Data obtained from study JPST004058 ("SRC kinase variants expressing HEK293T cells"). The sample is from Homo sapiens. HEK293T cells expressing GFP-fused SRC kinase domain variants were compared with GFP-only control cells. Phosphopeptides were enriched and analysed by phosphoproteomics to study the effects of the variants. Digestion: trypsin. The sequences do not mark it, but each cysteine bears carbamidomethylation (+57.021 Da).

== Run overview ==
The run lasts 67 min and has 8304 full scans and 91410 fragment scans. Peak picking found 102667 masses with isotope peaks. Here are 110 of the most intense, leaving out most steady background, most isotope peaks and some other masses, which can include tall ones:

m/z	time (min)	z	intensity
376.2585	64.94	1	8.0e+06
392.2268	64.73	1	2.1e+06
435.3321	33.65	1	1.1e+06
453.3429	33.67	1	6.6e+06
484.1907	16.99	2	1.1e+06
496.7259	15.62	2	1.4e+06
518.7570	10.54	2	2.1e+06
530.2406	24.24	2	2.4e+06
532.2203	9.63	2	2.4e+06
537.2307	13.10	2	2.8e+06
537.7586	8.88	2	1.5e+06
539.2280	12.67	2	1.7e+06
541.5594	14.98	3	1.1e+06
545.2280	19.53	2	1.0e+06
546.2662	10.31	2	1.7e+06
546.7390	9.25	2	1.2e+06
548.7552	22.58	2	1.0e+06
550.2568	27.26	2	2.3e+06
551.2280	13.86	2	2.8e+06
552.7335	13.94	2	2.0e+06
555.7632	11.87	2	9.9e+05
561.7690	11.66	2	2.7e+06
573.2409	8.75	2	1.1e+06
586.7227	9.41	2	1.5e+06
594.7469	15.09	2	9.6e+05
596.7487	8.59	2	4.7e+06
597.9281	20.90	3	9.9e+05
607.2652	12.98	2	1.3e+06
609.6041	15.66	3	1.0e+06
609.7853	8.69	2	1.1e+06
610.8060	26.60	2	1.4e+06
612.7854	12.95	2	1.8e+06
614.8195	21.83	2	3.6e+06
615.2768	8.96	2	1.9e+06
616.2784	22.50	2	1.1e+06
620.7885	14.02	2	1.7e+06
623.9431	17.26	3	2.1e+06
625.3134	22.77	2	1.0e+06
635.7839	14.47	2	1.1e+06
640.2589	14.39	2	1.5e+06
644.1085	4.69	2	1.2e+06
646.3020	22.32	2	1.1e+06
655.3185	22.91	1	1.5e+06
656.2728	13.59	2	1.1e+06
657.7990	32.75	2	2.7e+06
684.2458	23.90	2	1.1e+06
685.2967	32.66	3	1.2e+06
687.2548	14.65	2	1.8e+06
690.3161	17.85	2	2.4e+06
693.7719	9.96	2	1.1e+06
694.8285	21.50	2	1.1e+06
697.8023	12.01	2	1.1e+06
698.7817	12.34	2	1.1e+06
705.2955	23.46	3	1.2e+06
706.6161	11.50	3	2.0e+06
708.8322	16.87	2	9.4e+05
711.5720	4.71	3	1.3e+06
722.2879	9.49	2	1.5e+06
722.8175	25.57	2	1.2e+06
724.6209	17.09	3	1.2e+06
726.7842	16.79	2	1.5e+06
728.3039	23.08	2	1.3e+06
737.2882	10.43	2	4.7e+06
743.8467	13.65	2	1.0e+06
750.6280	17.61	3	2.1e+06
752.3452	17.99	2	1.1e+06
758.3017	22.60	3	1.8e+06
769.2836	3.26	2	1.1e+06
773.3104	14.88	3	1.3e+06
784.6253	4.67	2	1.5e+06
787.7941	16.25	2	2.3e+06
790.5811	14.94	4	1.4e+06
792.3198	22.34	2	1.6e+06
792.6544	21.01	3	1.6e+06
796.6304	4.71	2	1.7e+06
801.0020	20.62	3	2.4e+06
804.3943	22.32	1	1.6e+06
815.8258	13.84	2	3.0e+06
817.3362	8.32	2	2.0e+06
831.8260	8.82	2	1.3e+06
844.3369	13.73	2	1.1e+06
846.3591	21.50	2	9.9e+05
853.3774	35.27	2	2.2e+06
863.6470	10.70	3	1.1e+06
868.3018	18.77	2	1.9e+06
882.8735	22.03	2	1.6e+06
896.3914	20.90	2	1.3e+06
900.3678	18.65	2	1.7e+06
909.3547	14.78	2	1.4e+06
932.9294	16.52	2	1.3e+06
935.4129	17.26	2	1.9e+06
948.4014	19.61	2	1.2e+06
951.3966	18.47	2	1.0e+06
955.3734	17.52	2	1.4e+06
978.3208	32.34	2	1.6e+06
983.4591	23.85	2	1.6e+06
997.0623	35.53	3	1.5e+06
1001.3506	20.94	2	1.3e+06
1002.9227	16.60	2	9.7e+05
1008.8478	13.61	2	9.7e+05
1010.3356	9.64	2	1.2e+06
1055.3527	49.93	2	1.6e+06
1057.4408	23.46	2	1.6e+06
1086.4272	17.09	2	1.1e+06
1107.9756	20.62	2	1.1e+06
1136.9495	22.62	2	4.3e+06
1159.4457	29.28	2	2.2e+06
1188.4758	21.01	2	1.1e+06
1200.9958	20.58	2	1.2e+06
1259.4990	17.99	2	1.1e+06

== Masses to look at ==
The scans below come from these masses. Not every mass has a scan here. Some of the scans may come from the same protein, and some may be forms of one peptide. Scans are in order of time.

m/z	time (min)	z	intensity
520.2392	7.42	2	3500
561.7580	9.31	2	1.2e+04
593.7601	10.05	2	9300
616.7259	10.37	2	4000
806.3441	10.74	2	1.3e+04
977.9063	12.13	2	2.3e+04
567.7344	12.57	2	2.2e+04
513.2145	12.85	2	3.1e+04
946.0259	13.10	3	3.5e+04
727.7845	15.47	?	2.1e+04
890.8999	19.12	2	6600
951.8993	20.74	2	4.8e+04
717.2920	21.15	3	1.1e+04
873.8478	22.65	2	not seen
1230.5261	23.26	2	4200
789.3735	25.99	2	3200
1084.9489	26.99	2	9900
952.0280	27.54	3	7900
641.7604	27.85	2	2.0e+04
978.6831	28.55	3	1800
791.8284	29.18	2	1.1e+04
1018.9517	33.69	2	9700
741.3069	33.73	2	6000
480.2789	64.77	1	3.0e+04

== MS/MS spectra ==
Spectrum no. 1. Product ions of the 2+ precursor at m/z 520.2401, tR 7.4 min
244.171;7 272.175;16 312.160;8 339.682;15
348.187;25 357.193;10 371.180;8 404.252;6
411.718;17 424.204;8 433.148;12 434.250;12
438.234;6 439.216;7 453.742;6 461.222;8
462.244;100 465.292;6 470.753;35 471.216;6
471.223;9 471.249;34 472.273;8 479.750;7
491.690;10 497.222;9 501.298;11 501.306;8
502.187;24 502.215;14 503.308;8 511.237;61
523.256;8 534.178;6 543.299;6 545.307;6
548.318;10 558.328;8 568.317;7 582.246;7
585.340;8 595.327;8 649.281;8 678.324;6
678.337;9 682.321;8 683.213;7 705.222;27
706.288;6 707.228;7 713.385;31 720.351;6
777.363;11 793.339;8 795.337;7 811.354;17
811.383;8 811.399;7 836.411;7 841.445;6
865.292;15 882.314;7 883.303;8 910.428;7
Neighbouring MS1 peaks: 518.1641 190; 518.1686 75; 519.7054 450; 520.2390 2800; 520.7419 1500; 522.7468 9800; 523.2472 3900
Peptide call: EVET[Phospho]PEKK
Match confidence: near certain
From: Serine/threonine-protein kinase tousled-like 2 (TLK2, Q86UE8)
Peak labels:
| m/z | ion |
|---|---|
| 511.237 | p-H2O++ |
| 471.249 | p-H3PO4++ |
| 713.385 | y6-H3PO4+ |
| 811.354 | y6+ |
| 357.193 | y6-H3PO4++ |
| 682.321 | y5+ |
| 501.306 | y4+ |
| 910.428 | y7+ |
| 404.252 | y3+ |

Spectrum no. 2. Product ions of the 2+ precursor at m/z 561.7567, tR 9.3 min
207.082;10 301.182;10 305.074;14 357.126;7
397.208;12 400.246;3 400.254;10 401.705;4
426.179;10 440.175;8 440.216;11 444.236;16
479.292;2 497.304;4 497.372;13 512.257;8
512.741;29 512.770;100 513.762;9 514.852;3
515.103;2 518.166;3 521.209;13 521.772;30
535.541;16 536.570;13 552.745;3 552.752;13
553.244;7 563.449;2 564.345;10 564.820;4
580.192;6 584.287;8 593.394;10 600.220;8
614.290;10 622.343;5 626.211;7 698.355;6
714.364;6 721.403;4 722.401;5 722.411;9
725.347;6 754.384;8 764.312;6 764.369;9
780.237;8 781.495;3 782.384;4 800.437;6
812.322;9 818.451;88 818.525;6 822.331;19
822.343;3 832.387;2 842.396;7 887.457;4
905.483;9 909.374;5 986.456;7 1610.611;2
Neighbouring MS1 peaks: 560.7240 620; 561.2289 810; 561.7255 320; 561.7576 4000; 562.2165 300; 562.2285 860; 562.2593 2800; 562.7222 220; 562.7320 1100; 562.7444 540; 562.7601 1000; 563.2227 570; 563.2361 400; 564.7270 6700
Peptide call: HS[Phospho]PSHPVGPK
Match confidence: near certain
From: Trinucleotide repeat-containing gene 6B protein (TNRC6B, Q9UPQ9)
Peak labels:
| m/z | ion |
|---|---|
| 512.770 | p-H3PO4++ |
| 818.451 | y8+ |
| 822.331 | b7+ |
| 444.236 | y9-H3PO4++ |
| 552.752 | p-H2O++ |
| 301.182 | y3+ |
| 400.254 | y4+ |
| 440.175 | b8++ |
| 626.211 | b5+ |
| 553.244 | p-NH3++ |
| 800.437 | y8-H2O+ |
| 497.304 | y5+ |
| 887.457 | y9-H3PO4+ |
| 721.403 | y7+ |

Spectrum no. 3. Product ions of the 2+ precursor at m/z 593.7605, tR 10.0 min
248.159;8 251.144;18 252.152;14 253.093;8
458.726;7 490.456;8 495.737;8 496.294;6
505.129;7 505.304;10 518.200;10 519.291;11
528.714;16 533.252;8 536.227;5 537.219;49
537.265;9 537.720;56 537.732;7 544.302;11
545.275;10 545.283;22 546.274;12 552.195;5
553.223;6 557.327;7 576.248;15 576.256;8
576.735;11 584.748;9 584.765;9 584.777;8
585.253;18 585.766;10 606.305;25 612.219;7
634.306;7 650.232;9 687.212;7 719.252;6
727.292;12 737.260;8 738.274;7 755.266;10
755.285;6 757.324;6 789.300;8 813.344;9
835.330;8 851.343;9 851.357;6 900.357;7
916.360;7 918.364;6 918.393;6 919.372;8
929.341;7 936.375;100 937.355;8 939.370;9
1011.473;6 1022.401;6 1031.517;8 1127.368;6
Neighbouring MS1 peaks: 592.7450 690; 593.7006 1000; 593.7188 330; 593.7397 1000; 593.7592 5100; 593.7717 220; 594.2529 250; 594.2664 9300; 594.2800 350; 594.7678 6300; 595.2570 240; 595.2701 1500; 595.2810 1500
Peptide call: LHSY[Phospho]SSPSTK
Match confidence: near certain
From: RNA-binding protein 15 (RBM15, Q96T37)
Peak labels:
| m/z | ion |
|---|---|
| 936.375 | y8+ |
| 537.720 | y9++ iso1 |
| 537.219 | y9++ |
| 606.305 | y6+ |
| 585.253 | p-NH3++ |
| 528.714 | y9-NH3++ |
| 939.370 | b8+ |
| 650.232 | b5-H2O+ |
| 584.748 | p-H2O++ |
| 737.260 | b6-H2O+ |
| 248.159 | y2+ |
| 918.364 | y8-H2O+ |
| 755.285 | b6+ |
| 1022.401 | b9-H2O+ |

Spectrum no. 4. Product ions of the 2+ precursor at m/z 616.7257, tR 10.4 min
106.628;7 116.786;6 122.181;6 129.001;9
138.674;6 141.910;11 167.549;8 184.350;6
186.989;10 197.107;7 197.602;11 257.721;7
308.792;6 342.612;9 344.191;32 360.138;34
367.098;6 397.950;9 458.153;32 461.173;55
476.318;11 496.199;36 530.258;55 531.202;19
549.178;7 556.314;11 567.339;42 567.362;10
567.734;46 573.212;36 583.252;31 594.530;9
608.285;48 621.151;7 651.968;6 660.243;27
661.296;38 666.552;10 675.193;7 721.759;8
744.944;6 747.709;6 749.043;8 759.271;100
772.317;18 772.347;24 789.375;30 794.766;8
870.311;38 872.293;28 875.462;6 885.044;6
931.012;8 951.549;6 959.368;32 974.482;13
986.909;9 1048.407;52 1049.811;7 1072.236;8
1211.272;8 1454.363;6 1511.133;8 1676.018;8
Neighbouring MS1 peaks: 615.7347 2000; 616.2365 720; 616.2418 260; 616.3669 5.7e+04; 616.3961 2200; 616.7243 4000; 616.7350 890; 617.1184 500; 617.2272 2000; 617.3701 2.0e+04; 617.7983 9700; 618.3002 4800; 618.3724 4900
Peptide call: NCAQGEGS[Phospho]MAK
Match confidence: very likely
From: (E3-independent) E2 ubiquitin-conjugating enzyme (UBE2O, Q9C0C9)
Peak labels:
| m/z | ion |
|---|---|
| 759.271 | y7+ |
| 567.734 | p-H3PO4++ |
| 661.296 | y7-H3PO4+ |
| 870.311 | y8-NH3+ |
| 573.212 | y5+ |
| 660.243 | b6+ |
| 531.202 | b5+ |

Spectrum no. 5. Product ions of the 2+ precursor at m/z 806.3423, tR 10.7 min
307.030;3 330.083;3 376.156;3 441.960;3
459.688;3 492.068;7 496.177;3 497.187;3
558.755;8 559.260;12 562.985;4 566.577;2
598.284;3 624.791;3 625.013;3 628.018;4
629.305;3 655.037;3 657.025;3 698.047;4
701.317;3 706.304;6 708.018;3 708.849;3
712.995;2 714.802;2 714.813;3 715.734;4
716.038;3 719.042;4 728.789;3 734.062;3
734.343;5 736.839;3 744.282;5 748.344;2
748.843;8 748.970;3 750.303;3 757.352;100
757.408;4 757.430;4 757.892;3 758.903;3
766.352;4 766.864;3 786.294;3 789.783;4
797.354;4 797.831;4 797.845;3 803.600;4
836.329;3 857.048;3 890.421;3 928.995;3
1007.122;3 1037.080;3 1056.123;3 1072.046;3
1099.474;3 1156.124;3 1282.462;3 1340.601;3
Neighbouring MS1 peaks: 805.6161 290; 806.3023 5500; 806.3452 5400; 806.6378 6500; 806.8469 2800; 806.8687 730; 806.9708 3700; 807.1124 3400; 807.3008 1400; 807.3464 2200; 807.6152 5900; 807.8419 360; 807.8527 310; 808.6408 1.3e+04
Peptide call: unknown

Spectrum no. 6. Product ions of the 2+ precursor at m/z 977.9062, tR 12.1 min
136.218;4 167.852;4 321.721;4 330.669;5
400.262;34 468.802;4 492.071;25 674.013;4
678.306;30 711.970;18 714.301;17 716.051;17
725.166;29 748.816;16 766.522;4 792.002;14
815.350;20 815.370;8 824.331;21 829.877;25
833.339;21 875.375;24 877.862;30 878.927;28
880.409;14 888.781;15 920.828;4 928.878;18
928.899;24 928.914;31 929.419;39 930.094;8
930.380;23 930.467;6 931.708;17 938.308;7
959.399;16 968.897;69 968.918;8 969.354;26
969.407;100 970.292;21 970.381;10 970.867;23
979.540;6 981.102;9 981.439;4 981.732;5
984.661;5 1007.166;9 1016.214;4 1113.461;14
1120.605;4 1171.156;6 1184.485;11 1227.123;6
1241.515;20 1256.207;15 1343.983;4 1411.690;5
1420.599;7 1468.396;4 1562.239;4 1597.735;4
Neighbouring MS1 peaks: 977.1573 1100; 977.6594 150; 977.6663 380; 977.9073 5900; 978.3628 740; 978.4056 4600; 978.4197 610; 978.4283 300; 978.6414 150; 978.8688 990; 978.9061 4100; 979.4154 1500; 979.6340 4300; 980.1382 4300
Peptide call: EAEEGPTGASESQDS[Phospho]PRK
Match confidence: likely
Runners-up: EAEEGPTGASES[Phospho]QDSPRK - long shot
From: SH3 and PX domain-containing protein 2A (SH3PXD2A, Q5TCZ1)
Peak labels under the best match:
| m/z | ion |
|---|---|
| 969.407 | p-NH3++ |
| 968.897 | p-H2O++ |
| 929.419 | p-H3PO4++ iso1 |
| 400.262 | y3+ |
| 928.914 | p-H3PO4++ |
| 877.862 | y16++ |
| 824.331 | b9-H2O+ |
| 1241.515 | y11+ |
| 714.301 | b7+ |
| 748.816 | y14++ |
| 1113.461 | y9+ |
| 1184.485 | y10+ |

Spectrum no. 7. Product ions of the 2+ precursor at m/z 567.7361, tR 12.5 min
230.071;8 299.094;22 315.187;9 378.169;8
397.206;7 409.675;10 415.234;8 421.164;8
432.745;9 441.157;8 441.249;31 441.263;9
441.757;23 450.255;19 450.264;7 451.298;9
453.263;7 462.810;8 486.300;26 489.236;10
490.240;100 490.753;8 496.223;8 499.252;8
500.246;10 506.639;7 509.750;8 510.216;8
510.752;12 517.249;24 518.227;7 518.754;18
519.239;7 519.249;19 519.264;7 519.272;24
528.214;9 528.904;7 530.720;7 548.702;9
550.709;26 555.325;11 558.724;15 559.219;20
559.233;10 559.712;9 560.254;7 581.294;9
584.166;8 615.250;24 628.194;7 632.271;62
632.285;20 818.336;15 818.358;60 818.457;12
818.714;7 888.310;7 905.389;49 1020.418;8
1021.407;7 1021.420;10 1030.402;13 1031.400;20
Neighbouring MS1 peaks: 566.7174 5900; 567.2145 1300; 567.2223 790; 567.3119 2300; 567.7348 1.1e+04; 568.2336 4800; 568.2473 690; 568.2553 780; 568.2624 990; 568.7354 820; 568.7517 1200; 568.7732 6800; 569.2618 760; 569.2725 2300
Peptide call: NDSWDNNNR
Match confidence: very likely
From: Trinucleotide repeat-containing gene 6B protein (TNRC6B, Q9UPQ9)
Peak labels:
| m/z | ion |
|---|---|
| 632.271 | y5+ |
| 818.358 | y6+ |
| 905.389 | y7+ |
| 615.250 | y5-NH3+ |
| 517.249 | y4+ |
| 299.094 | b3-H2O+ |
| 559.219 | p-NH3++ |
| 558.724 | p-H2O++ |
| 1021.420 | y8+ iso1 |
| 409.675 | y6++ |
| 1020.418 | y8+ |

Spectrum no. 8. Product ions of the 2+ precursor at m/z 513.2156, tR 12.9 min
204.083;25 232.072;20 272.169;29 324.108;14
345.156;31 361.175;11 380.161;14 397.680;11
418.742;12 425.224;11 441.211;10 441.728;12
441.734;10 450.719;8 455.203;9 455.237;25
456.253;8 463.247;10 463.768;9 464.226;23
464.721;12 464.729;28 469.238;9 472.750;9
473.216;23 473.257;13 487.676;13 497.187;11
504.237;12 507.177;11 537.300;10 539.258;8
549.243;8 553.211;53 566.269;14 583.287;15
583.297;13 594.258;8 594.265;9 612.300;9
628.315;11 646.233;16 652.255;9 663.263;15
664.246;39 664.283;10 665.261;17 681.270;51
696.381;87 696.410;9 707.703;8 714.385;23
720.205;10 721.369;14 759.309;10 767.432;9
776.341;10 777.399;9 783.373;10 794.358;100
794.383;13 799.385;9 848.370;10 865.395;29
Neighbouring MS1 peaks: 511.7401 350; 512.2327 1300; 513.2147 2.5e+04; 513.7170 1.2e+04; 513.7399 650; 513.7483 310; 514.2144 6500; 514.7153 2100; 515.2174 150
Peptide call: CALQNS[Phospho]PR
Match confidence: near certain
From: Terminal uridylyltransferase 4 (TUT4, Q5TAX3)
Peak labels:
| m/z | ion |
|---|---|
| 794.358 | y6+ |
| 696.381 | y6-H3PO4+ |
| 553.211 | y4+ |
| 681.270 | y5+ |
| 664.246 | y5-NH3+ |
| 345.156 | b3+ |
| 865.395 | y7+ |
| 272.169 | y2+ |
| 204.083 | a2+ |
| 455.237 | y4-H3PO4+ |
| 473.216 | b4+ |
| 464.226 | p-H3PO4++ |
| 232.072 | b2+ |
| 663.263 | y5-H2O+ |
| 583.297 | y5-H3PO4+ |
| 397.680 | y6++ |
| 848.370 | y7-NH3+ |
| 776.341 | y6-H2O+ |
| 455.203 | b4-H2O+ |

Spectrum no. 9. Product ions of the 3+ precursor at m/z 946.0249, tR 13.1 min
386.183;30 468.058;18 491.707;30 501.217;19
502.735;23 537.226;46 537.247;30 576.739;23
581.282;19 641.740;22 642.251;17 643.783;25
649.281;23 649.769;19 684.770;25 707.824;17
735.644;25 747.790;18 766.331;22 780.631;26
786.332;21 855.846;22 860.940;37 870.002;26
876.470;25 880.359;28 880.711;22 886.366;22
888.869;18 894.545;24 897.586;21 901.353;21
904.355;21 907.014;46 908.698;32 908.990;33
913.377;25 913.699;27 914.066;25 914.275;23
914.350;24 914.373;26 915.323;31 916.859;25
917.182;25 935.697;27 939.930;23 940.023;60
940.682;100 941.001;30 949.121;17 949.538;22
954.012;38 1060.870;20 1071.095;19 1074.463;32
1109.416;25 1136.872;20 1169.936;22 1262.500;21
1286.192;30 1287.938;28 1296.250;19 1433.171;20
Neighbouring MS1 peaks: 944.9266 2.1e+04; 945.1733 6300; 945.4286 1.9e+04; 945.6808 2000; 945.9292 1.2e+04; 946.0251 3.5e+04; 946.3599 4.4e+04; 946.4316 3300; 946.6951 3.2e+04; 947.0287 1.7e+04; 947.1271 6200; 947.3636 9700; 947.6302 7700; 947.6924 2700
Peptide call: NDRDQHTDSTQSANS[Phospho]S[Phospho]PDEDTEVK
Match confidence: toss-up
Runners-up: NDRDQHTDSTQS[Phospho]ANSS[Phospho]PDEDTEVK - long shot; NDRDQHTDSTQS[Phospho]ANS[Phospho]SPDEDTEVK - long shot; NDRDQHTDSTQSANSS[Phospho]PDEDT[Phospho]EVK - long shot
From: Histone-lysine N-methyltransferase 2A (KMT2A, Q03164), if the peptide is right
Peak labels under the best match:
| m/z | ion |
|---|---|
| 940.023 | p-H2O+++ |
| 491.707 | b8++ |
| 386.183 | b3+ |
| 913.377 | p-H3PO4+++ |
| 684.770 | b12-NH3++ |
| 576.739 | b10-H2O++ |
| 641.740 | y11-H3PO4++ |
| 766.331 | b6+ |
| 501.217 | y9-H3PO4++ |
| 649.769 | b11++ |

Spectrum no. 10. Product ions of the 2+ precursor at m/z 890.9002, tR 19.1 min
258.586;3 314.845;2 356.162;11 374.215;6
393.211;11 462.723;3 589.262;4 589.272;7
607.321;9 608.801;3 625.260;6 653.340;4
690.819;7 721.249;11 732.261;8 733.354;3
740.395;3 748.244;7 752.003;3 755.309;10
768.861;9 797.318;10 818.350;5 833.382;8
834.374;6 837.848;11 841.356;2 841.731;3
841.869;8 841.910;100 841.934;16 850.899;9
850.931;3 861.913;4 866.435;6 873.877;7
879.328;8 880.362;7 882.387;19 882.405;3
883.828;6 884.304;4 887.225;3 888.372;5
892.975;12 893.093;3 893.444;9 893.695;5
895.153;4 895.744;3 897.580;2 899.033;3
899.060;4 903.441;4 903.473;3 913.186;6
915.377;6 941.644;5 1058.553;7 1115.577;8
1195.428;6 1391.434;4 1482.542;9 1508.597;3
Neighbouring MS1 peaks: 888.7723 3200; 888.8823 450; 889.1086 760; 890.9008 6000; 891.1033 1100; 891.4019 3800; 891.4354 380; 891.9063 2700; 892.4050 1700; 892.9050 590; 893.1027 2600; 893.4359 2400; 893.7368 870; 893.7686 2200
Peptide call: DSQAS[Phospho]PGRPSSVEEVR
Match confidence: toss-up
Runners-up: DS[Phospho]QASPGRPSSVEEVR - long shot
From: Peroxisome proliferator-activated receptor gamma coactivator 1-beta (PPARGC1B, Q86YN6)
Peak labels under the best match:
| m/z | ion |
|---|---|
| 841.910 | p-H3PO4++ |
| 882.387 | p-NH3++ |
| 1115.577 | y10+ |
| 833.382 | y15++ |
| 879.328 | b8+ |
| 1058.553 | y9+ |
| 625.260 | b12++ |

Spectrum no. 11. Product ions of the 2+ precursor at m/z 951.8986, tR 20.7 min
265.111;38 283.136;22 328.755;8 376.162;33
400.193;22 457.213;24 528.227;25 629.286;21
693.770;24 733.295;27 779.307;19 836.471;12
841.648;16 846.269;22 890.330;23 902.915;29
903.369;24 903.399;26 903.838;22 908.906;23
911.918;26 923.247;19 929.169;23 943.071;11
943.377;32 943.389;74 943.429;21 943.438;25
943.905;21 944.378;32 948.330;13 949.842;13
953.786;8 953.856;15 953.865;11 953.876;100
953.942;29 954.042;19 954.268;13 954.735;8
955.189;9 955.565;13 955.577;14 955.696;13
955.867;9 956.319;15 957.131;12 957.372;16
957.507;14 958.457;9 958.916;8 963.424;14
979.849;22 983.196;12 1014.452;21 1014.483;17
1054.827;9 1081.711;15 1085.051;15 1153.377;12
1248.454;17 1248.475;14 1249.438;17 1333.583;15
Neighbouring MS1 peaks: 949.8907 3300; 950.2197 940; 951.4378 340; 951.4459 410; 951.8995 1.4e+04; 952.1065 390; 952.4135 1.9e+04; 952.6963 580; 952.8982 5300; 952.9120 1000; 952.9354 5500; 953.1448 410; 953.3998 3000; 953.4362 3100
Peptide call: RNEGVVGGEDY[Phospho]EEVDR
Match confidence: very likely
From: E3 ubiquitin-protein ligase ZNF598 (ZNF598, Q86UK7)
Peak labels:
| m/z | ion |
|---|---|
| 943.389 | p-NH3++ |
| 902.915 | p-H3PO4++ |
| 457.213 | b4+ |
| 890.330 | y6+ |
| 400.193 | b3+ |
| 629.286 | y5-H2O+ |
| 1248.454 | y10+ |

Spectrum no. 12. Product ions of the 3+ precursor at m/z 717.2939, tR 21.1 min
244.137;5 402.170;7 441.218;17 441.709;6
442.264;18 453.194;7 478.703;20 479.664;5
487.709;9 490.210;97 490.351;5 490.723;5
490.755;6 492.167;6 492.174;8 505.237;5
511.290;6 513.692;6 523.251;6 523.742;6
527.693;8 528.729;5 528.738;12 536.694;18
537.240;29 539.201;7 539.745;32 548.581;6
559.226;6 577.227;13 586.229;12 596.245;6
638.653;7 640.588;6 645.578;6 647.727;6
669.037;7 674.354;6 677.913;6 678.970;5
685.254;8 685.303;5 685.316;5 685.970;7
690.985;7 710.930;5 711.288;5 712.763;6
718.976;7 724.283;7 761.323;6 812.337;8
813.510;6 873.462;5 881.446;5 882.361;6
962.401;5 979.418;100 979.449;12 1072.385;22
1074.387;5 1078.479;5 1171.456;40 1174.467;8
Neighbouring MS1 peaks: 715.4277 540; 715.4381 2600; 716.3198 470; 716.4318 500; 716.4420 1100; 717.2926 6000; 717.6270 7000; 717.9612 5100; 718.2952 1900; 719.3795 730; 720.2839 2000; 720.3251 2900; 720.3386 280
Peptide call: RSS[Phospho]QPS[Phospho]PTAVPASDS[Phospho]PPTK
Match confidence: toss-up
Runners-up: RS[Phospho]SQPS[Phospho]PTAVPASDS[Phospho]PPTK - long shot
From: MAP7 domain-containing protein 1 (MAP7D1, Q3KQU3), if the peptide is right
Peak labels under the best match:
| m/z | ion |
|---|---|
| 979.418 | y9+ |
| 490.210 | y9++ |
| 1171.456 | b10+ |
| 539.745 | y10++ |
| 537.240 | b10-H3PO4++ |
| 1072.385 | b9+ |
| 442.264 | y4+ |
| 536.694 | b9++ |
| 441.218 | b4-H3PO4+ |
| 577.227 | b10-H2O++ |
| 586.229 | b10++ |
| 487.709 | b9-H3PO4++ |
| 492.174 | b8-H2O++ |
| 527.693 | b9-H2O++ |
| 539.201 | b4+ |
| 724.283 | y6+ |
| 511.290 | y5-H3PO4+ |
| 490.755 | y10-H3PO4++ |
| 882.361 | y8+ |
| 1078.479 | y10+ |
| 711.288 | p-H2O+++ |
| 244.137 | b2+ |
| 881.446 | y9-H3PO4+ |

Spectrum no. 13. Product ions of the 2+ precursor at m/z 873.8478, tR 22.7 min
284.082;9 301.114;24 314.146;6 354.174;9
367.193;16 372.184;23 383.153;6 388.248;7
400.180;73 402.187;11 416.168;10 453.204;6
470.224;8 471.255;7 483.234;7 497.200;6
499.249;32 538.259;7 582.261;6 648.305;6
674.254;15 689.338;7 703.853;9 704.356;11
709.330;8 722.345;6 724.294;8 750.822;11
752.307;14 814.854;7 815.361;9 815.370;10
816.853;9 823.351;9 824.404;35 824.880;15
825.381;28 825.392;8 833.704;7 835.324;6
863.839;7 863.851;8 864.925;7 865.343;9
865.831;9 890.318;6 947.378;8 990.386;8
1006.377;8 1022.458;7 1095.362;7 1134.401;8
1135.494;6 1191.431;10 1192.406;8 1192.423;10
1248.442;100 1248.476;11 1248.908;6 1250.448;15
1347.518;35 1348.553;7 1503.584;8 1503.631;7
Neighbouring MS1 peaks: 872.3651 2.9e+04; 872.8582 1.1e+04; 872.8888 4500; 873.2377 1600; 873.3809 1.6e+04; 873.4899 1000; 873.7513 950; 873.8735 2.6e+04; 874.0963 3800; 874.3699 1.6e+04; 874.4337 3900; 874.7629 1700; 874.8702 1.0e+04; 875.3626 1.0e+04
Compared with scan 11, this peptide measures about 156.10 Da lighter. Recurring here: that scan's y6+ and y10+. Moved by the same mass: scan 11's b4+ to 301.114 (b3+ here).
Peptide call: NEGVVGGEDY[Phospho]EEVDR
Match confidence: near certain
From: E3 ubiquitin-protein ligase ZNF598 (ZNF598, Q86UK7)
Peak labels:
| m/z | ion |
|---|---|
| 1248.442 | y10+ |
| 400.180 | b4+ |
| 1347.518 | y11+ |
| 499.249 | b5+ |
| 301.114 | b3+ |
| 372.184 | y3-NH3+ |
| 674.254 | y11++ |
| 752.307 | y13++ |
| 1191.431 | y9+ |
| 865.343 | p-NH3++ |
| 1134.401 | y8+ |
| 1503.584 | y13+ |
| 471.255 | a5+ |
| 538.259 | b6-H2O+ |
| 383.153 | b4-NH3+ |
| 890.318 | y6+ |

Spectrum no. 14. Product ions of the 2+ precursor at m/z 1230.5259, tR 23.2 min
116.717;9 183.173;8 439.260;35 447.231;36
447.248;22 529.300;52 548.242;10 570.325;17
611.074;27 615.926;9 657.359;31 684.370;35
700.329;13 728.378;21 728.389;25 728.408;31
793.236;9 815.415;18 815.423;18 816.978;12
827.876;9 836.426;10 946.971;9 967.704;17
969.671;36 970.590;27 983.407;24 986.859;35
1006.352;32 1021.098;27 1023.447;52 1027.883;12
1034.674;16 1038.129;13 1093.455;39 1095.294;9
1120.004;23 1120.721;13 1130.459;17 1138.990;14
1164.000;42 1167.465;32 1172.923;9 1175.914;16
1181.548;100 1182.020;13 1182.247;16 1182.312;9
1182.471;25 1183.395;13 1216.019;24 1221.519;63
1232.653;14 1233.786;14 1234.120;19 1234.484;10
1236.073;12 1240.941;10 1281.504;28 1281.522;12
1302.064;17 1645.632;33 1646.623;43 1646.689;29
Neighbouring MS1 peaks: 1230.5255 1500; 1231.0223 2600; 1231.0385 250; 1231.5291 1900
Peptide call: ALSSAVQASPTS[Phospho]PGGSPSSPS[Phospho]SGQR
Match confidence: long shot
Runners-up: ALSSAVQASPTSPGGS[Phospho]PSSPS[Phospho]SGQR - long shot; ALSSAVQASPTS[Phospho]PGGSPSS[Phospho]PSSGQR - long shot; ALSSAVQASPTSPGGS[Phospho]PSS[Phospho]PSSGQR - long shot
From: Histone-lysine N-methyltransferase 2A (KMT2A, Q03164), if the peptide is right
Peak labels under the best match:
| m/z | ion |
|---|---|
| 1181.548 | p-H3PO4++ |
| 1221.519 | p-H2O++ |
| 529.300 | b6+ |
| 1646.623 | y16+ iso1 |
| 447.231 | y4+ |
| 1645.632 | y16+ |
| 657.359 | b7+ |
| 728.389 | b8+ |
| 815.423 | b9+ |

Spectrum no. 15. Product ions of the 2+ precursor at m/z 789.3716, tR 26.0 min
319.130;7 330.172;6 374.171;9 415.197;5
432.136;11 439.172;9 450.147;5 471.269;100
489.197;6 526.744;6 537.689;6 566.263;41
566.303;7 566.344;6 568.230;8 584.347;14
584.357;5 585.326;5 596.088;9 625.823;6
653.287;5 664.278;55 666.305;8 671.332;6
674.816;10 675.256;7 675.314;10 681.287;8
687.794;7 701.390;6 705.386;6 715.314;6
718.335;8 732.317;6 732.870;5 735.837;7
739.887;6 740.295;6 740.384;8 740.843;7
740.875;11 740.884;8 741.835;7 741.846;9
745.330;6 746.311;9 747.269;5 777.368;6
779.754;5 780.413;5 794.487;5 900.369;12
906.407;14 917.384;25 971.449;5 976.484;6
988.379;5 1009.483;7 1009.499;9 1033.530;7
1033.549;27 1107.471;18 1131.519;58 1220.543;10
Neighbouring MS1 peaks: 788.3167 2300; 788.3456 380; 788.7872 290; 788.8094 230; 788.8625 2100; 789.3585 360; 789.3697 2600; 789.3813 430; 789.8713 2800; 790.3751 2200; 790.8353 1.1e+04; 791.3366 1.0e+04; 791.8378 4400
Peptide call: AASQGSDS[Phospho]PLLPAQR
Match confidence: very likely
Runners-up: AASQGS[Phospho]DSPLLPAQR - long shot
From: SH3 and PX domain-containing protein 2A (SH3PXD2A, Q5TCZ1)
Peak labels under the best match:
| m/z | ion |
|---|---|
| 471.269 | y4+ |
| 1107.471 | b11+ |
| 584.347 | y5+ |
| 675.314 | y12++ iso1 |
| 1220.543 | y11+ |
| 674.816 | y12++ |
| 1009.499 | b11-H3PO4+ |
| 740.384 | p-H3PO4++ |
| 740.884 | p-H3PO4++ iso1 |
| 718.335 | y13++ |
| 666.305 | y12-NH3++ |
| 625.823 | y12-H3PO4++ |
| 745.330 | y14-NH3++ |
| 415.197 | b5+ |
| 794.487 | y7+ |

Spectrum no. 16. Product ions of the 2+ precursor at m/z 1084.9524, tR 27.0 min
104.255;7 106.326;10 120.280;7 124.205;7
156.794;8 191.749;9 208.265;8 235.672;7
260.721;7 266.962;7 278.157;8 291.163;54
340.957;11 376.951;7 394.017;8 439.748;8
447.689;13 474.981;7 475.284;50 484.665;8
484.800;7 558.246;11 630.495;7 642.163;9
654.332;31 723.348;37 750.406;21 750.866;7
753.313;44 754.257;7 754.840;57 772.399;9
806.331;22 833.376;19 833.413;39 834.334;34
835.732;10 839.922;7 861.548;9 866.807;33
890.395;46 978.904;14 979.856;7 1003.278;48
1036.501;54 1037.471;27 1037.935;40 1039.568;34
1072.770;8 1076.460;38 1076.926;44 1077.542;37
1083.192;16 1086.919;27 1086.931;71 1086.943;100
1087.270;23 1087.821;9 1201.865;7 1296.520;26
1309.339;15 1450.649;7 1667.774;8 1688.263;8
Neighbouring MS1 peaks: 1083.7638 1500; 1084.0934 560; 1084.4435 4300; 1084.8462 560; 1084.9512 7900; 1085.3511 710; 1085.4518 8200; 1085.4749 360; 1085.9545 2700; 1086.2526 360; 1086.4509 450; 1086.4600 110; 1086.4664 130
Peptide call: AQTQEFQGSEDY[Phospho]ETALSGK
Match confidence: toss-up
Runners-up: AQTQEFQGS[Phospho]EDYETALSGK - long shot; AQTQEFQGSEDYET[Phospho]ALSGK - long shot
From: CDK5 regulatory subunit-associated protein 2 (CDK5RAP2, Q96SN8)
Peak labels under the best match:
| m/z | ion |
|---|---|
| 291.163 | y3+ |
| 475.284 | y5+ |
| 890.395 | b8+ |
| 806.331 | y14++ |
| 833.376 | b7+ |
| 558.246 | b5+ |

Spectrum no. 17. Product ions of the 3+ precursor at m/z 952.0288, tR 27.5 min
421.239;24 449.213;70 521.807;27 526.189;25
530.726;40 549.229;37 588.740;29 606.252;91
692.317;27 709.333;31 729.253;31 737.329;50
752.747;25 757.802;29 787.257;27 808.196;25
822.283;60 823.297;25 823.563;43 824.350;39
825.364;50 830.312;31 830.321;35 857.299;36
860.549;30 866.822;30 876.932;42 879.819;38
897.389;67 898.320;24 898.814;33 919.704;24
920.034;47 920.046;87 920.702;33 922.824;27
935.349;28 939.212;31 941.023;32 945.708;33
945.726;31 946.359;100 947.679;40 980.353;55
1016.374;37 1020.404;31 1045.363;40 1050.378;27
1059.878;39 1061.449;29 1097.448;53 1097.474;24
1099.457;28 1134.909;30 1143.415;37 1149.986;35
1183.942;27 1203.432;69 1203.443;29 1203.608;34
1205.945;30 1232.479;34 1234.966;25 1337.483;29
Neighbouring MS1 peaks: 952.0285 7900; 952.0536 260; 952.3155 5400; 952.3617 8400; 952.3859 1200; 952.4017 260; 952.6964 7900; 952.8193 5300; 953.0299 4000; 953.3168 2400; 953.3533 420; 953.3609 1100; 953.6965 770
Peptide call: RYEPYGMY[Phospho]SDDDANSDASSVCSER
Match confidence: toss-up
Runners-up: RYEPYGMYS[Phospho]DDDANSDASSVCSER - toss-up
From: CLIP-associating protein 1 (CLASP1, Q7Z460)
Peak labels under the best match:
| m/z | ion |
|---|---|
| 946.359 | p-NH3+++ |
| 606.252 | y11++ |
| 449.213 | b3+ |
| 1203.432 | y21++ |
| 897.389 | b7+ |
| 822.283 | b13++ |
| 980.353 | b16++ |
| 1097.448 | y10+ |
| 737.329 | y6+ |
| 824.350 | y7+ |
| 549.229 | y10++ |
| 1143.415 | b20-H2O++ |
| 729.253 | b11++ |
| 709.333 | b5+ |
| 692.317 | b5-NH3+ |
| 922.824 | b15++ |
| 1050.378 | b18-H2O++ |

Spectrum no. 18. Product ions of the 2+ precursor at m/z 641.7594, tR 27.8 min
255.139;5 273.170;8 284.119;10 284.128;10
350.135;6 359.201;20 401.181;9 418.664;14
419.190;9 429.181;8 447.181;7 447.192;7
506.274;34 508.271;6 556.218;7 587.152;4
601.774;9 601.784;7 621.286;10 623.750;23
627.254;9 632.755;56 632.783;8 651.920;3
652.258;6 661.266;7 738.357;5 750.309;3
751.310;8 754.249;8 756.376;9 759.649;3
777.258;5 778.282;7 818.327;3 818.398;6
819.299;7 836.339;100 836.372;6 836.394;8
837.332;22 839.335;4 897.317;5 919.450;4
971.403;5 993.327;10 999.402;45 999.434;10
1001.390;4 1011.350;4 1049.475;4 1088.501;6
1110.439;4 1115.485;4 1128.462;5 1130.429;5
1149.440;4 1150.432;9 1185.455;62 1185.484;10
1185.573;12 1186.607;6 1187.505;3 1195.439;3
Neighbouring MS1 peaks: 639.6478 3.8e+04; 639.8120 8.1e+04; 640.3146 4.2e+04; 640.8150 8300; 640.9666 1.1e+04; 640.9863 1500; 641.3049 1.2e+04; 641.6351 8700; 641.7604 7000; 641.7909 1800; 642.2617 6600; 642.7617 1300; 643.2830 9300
Peptide call: PGEYSY[Phospho]FSPR
Match confidence: near certain
From: Condensin complex subunit 2 (NCAPH, Q15003)
Peak labels:
| m/z | ion |
|---|---|
| 836.339 | y6+ |
| 1185.455 | y9+ |
| 632.755 | p-H2O++ |
| 999.402 | y7+ |
| 506.274 | y4+ |
| 359.201 | y3+ |
| 418.664 | y6++ |
| 284.128 | b3+ |
| 993.327 | b8-H2O+ |
| 429.181 | b4-H2O+ |
| 447.192 | b4+ |
| 819.299 | y6-NH3+ |
| 556.218 | y8-NH3++ |
| 350.135 | internal-GEY |
| 777.258 | b6+ |
| 1128.462 | y8+ |
| 1011.350 | b8+ |
| 1110.439 | y8-H2O+ |
| 818.327 | y6-H2O+ |

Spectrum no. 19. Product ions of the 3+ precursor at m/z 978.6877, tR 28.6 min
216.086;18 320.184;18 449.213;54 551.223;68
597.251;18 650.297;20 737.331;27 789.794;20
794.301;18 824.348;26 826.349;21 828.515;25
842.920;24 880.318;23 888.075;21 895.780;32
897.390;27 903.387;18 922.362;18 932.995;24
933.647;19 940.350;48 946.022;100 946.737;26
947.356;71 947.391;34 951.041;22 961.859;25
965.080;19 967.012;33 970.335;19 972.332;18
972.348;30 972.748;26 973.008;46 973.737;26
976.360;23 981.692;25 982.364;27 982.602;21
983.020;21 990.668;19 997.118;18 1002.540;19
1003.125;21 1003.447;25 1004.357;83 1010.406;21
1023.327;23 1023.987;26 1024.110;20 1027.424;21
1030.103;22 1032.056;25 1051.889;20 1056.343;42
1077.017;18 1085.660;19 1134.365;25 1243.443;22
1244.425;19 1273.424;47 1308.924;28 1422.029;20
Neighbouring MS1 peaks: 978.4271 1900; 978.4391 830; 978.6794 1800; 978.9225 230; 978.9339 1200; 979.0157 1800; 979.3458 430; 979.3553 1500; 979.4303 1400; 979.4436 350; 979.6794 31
Peptide call: RYEPYGMY[Phospho]SDDDANS[Phospho]DASSVCSER
Match confidence: long shot
Runners-up: RYEPYGMYS[Phospho]DDDANS[Phospho]DASSVCSER - long shot; RYEPYGMY[Phospho]S[Phospho]DDDANSDASSVCSER - long shot
From: CLIP-associating protein 1 (CLASP1, Q7Z460)
Peak labels under the best match:
| m/z | ion |
|---|---|
| 946.022 | p-H3PO4+++ |
| 551.223 | y4+ |
| 449.213 | b3+ |
| 973.008 | p-NH3+++ |
| 897.390 | b7+ |
| 737.331 | y6+ |
| 824.348 | y7+ |
| 1134.365 | b19-NH3++ |
| 1010.406 | y9+ |
| 650.297 | y5+ |
| 970.335 | y17-H3PO4++ |
| 597.251 | y11-H3PO4++ |

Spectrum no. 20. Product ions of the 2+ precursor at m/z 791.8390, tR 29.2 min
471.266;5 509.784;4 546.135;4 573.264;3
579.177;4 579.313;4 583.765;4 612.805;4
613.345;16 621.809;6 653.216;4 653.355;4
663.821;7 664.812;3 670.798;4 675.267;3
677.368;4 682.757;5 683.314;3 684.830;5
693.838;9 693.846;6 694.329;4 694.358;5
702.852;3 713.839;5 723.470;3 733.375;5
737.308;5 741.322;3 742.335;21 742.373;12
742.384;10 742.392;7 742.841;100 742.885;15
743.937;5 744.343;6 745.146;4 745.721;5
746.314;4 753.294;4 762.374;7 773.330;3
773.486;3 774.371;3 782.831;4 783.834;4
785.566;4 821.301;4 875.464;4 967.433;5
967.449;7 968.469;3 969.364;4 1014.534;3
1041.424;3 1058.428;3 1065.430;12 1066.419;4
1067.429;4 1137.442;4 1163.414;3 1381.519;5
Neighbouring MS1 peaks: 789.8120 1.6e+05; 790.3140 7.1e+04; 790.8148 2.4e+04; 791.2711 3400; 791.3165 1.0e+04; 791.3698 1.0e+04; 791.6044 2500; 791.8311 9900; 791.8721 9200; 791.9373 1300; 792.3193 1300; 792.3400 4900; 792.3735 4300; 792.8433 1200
Peptide call: TGS[Phospho]HNMLSEVANSR
Match confidence: very likely
Runners-up: T[Phospho]GSHNMLSEVANSR - long shot
From: Protein phosphatase 1 regulatory subunit 12B (PPP1R12B, O60237)
Peak labels under the best match:
| m/z | ion |
|---|---|
| 742.841 | p-H3PO4++ |
| 762.374 | y7+ |
| 663.821 | y12-H3PO4++ |
| 875.464 | y8+ |
| 821.301 | b7+ |
| 782.831 | p-H2O++ |
| 741.322 | y13++ |

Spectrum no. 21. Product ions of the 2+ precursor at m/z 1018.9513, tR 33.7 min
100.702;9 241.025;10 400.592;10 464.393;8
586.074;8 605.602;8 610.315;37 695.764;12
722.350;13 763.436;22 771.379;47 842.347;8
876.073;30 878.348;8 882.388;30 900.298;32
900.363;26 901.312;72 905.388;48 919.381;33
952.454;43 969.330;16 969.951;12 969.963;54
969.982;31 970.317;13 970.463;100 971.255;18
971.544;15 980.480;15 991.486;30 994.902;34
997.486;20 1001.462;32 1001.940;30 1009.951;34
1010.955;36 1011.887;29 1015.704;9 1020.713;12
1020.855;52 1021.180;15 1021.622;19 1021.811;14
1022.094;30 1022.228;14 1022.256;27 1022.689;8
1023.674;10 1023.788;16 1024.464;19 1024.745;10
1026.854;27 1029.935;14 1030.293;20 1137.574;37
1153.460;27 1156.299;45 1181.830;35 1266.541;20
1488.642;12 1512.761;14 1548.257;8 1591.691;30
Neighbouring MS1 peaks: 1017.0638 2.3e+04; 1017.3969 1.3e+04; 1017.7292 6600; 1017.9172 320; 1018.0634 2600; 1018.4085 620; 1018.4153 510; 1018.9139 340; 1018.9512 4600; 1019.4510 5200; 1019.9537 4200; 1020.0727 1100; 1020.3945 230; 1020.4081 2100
Peptide call: RSDS[Phospho]ASSEPVGIYQGFEK
Match confidence: long shot
Runners-up: RSDSAS[Phospho]SEPVGIYQGFEK - long shot; RSDSASS[Phospho]EPVGIYQGFEK - long shot; RS[Phospho]DSASSEPVGIYQGFEK - long shot
From: Protein kinase C delta type (PRKCD, Q05655), if the peptide is right
Peak labels under the best match:
| m/z | ion |
|---|---|
| 970.463 | p-H3PO4++ iso1 |
| 969.963 | p-H3PO4++ |
| 771.379 | y6+ |
| 1137.574 | y10+ |
| 1009.951 | p-H2O++ |
| 900.298 | b8+ |
| 1153.460 | b11+ |
| 1266.541 | b12+ |

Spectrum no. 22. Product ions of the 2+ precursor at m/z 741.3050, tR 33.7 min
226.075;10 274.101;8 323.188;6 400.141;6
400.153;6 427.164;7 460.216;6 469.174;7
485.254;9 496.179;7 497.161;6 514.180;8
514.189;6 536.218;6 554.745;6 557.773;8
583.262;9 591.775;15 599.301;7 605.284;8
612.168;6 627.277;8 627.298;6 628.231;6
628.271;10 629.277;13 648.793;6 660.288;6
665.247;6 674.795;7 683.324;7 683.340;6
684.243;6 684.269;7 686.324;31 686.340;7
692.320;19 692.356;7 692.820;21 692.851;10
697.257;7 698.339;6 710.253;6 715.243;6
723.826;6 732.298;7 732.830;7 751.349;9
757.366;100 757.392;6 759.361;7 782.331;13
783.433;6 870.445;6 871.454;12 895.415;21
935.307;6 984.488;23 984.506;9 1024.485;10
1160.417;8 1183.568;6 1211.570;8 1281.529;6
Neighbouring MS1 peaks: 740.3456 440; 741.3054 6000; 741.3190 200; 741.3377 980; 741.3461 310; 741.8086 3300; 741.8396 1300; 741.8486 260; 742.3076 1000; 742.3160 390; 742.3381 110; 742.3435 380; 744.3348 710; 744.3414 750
Peptide call: SNS[Phospho]ENIASNYFR
Match confidence: very likely
Runners-up: S[Phospho]NSENIASNYFR - long shot
From: Kinesin-like protein KIF17 (KIF17, Q9P2E2)
Peak labels under the best match:
| m/z | ion |
|---|---|
| 757.366 | y6+ |
| 686.324 | y5+ |
| 984.488 | y8+ |
| 692.820 | p-H3PO4++ iso1 |
| 692.320 | p-H3PO4++ |
| 591.775 | y10-H3PO4++ |
| 485.254 | y3+ |
| 627.277 | b6-H3PO4+ |
| 1160.417 | b10+ |
| 599.301 | y4+ |
| 732.298 | p-H2O++ |
| 870.445 | y7+ |
| 400.141 | b4-H3PO4+ |
| 648.793 | y11-H3PO4++ |
| 612.168 | b5+ |
| 514.189 | b5-H3PO4+ |

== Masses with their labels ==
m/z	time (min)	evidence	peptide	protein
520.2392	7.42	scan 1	EVET[Phospho]PEKK	TLK2
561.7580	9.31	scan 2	HS[Phospho]PSHPVGPK	TNRC6B
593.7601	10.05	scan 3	LHSY[Phospho]SSPSTK	RBM15
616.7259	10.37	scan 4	NCAQGEGS[Phospho]MAK	UBE2O
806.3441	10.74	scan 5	unassigned	-
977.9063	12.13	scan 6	EAEEGPTGASESQDS[Phospho]PRK (site uncertain)	SH3PXD2A
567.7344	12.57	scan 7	NDSWDNNNR	TNRC6B
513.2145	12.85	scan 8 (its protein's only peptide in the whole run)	CALQNS[Phospho]PR	TUT4 (rests on one peptide)
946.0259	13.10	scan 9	NDRDQHTDSTQSANS[Phospho]S[Phospho]PDEDTEVK (uncertain)	KMT2A, if the peptide is right
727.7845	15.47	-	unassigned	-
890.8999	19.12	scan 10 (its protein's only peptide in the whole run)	DSQAS[Phospho]PGRPSSVEEVR (site uncertain)	PPARGC1B (rests on one peptide)
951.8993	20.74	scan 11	RNEGVVGGEDY[Phospho]EEVDR	ZNF598
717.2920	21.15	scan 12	RSS[Phospho]QPS[Phospho]PTAVPASDS[Phospho]PPTK (only a guess)	MAP7D1, if the peptide is right
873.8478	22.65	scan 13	NEGVVGGEDY[Phospho]EEVDR	ZNF598
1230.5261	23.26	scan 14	ALSSAVQASPTS[Phospho]PGGSPSSPS[Phospho]SGQR (only a guess)	KMT2A, if the peptide is right
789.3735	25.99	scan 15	AASQGSDS[Phospho]PLLPAQR (site uncertain)	SH3PXD2A
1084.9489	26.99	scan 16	AQTQEFQGSEDY[Phospho]ETALSGK (site uncertain)	CDK5RAP2
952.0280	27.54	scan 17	RYEPYGMY[Phospho]SDDDANSDASSVCSER (site uncertain)	CLASP1
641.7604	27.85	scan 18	PGEYSY[Phospho]FSPR	NCAPH
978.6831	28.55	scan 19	RYEPYGMY[Phospho]SDDDANS[Phospho]DASSVCSER (site uncertain)	CLASP1
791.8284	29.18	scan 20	TGS[Phospho]HNMLSEVANSR (site uncertain)	PPP1R12B
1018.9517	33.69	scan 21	RSDS[Phospho]ASSEPVGIYQGFEK (only a guess)	PRKCD, if the peptide is right
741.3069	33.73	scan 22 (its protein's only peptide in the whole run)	SNS[Phospho]ENIASNYFR (site uncertain)	KIF17 (rests on one peptide)
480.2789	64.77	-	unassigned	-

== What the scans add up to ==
- Scans 2 and 7: 2 peptides of Trinucleotide repeat-containing gene 6B protein (TNRC6B, Q9UPQ9). These scans cover residues 470-478 and 1335-1344 of its 1833 residues.
- Scans 6 and 15: 2 peptides of SH3 and PX domain-containing protein 2A (SH3PXD2A, Q5TCZ1). These scans cover residues 533-550 and 1036-1050 of its 1133 residues.
- Scans 11 and 13: 2 peptides of E3 ubiquitin-protein ligase ZNF598 (ZNF598, Q86UK7). These scans cover residues 296-311 of its 904 residues.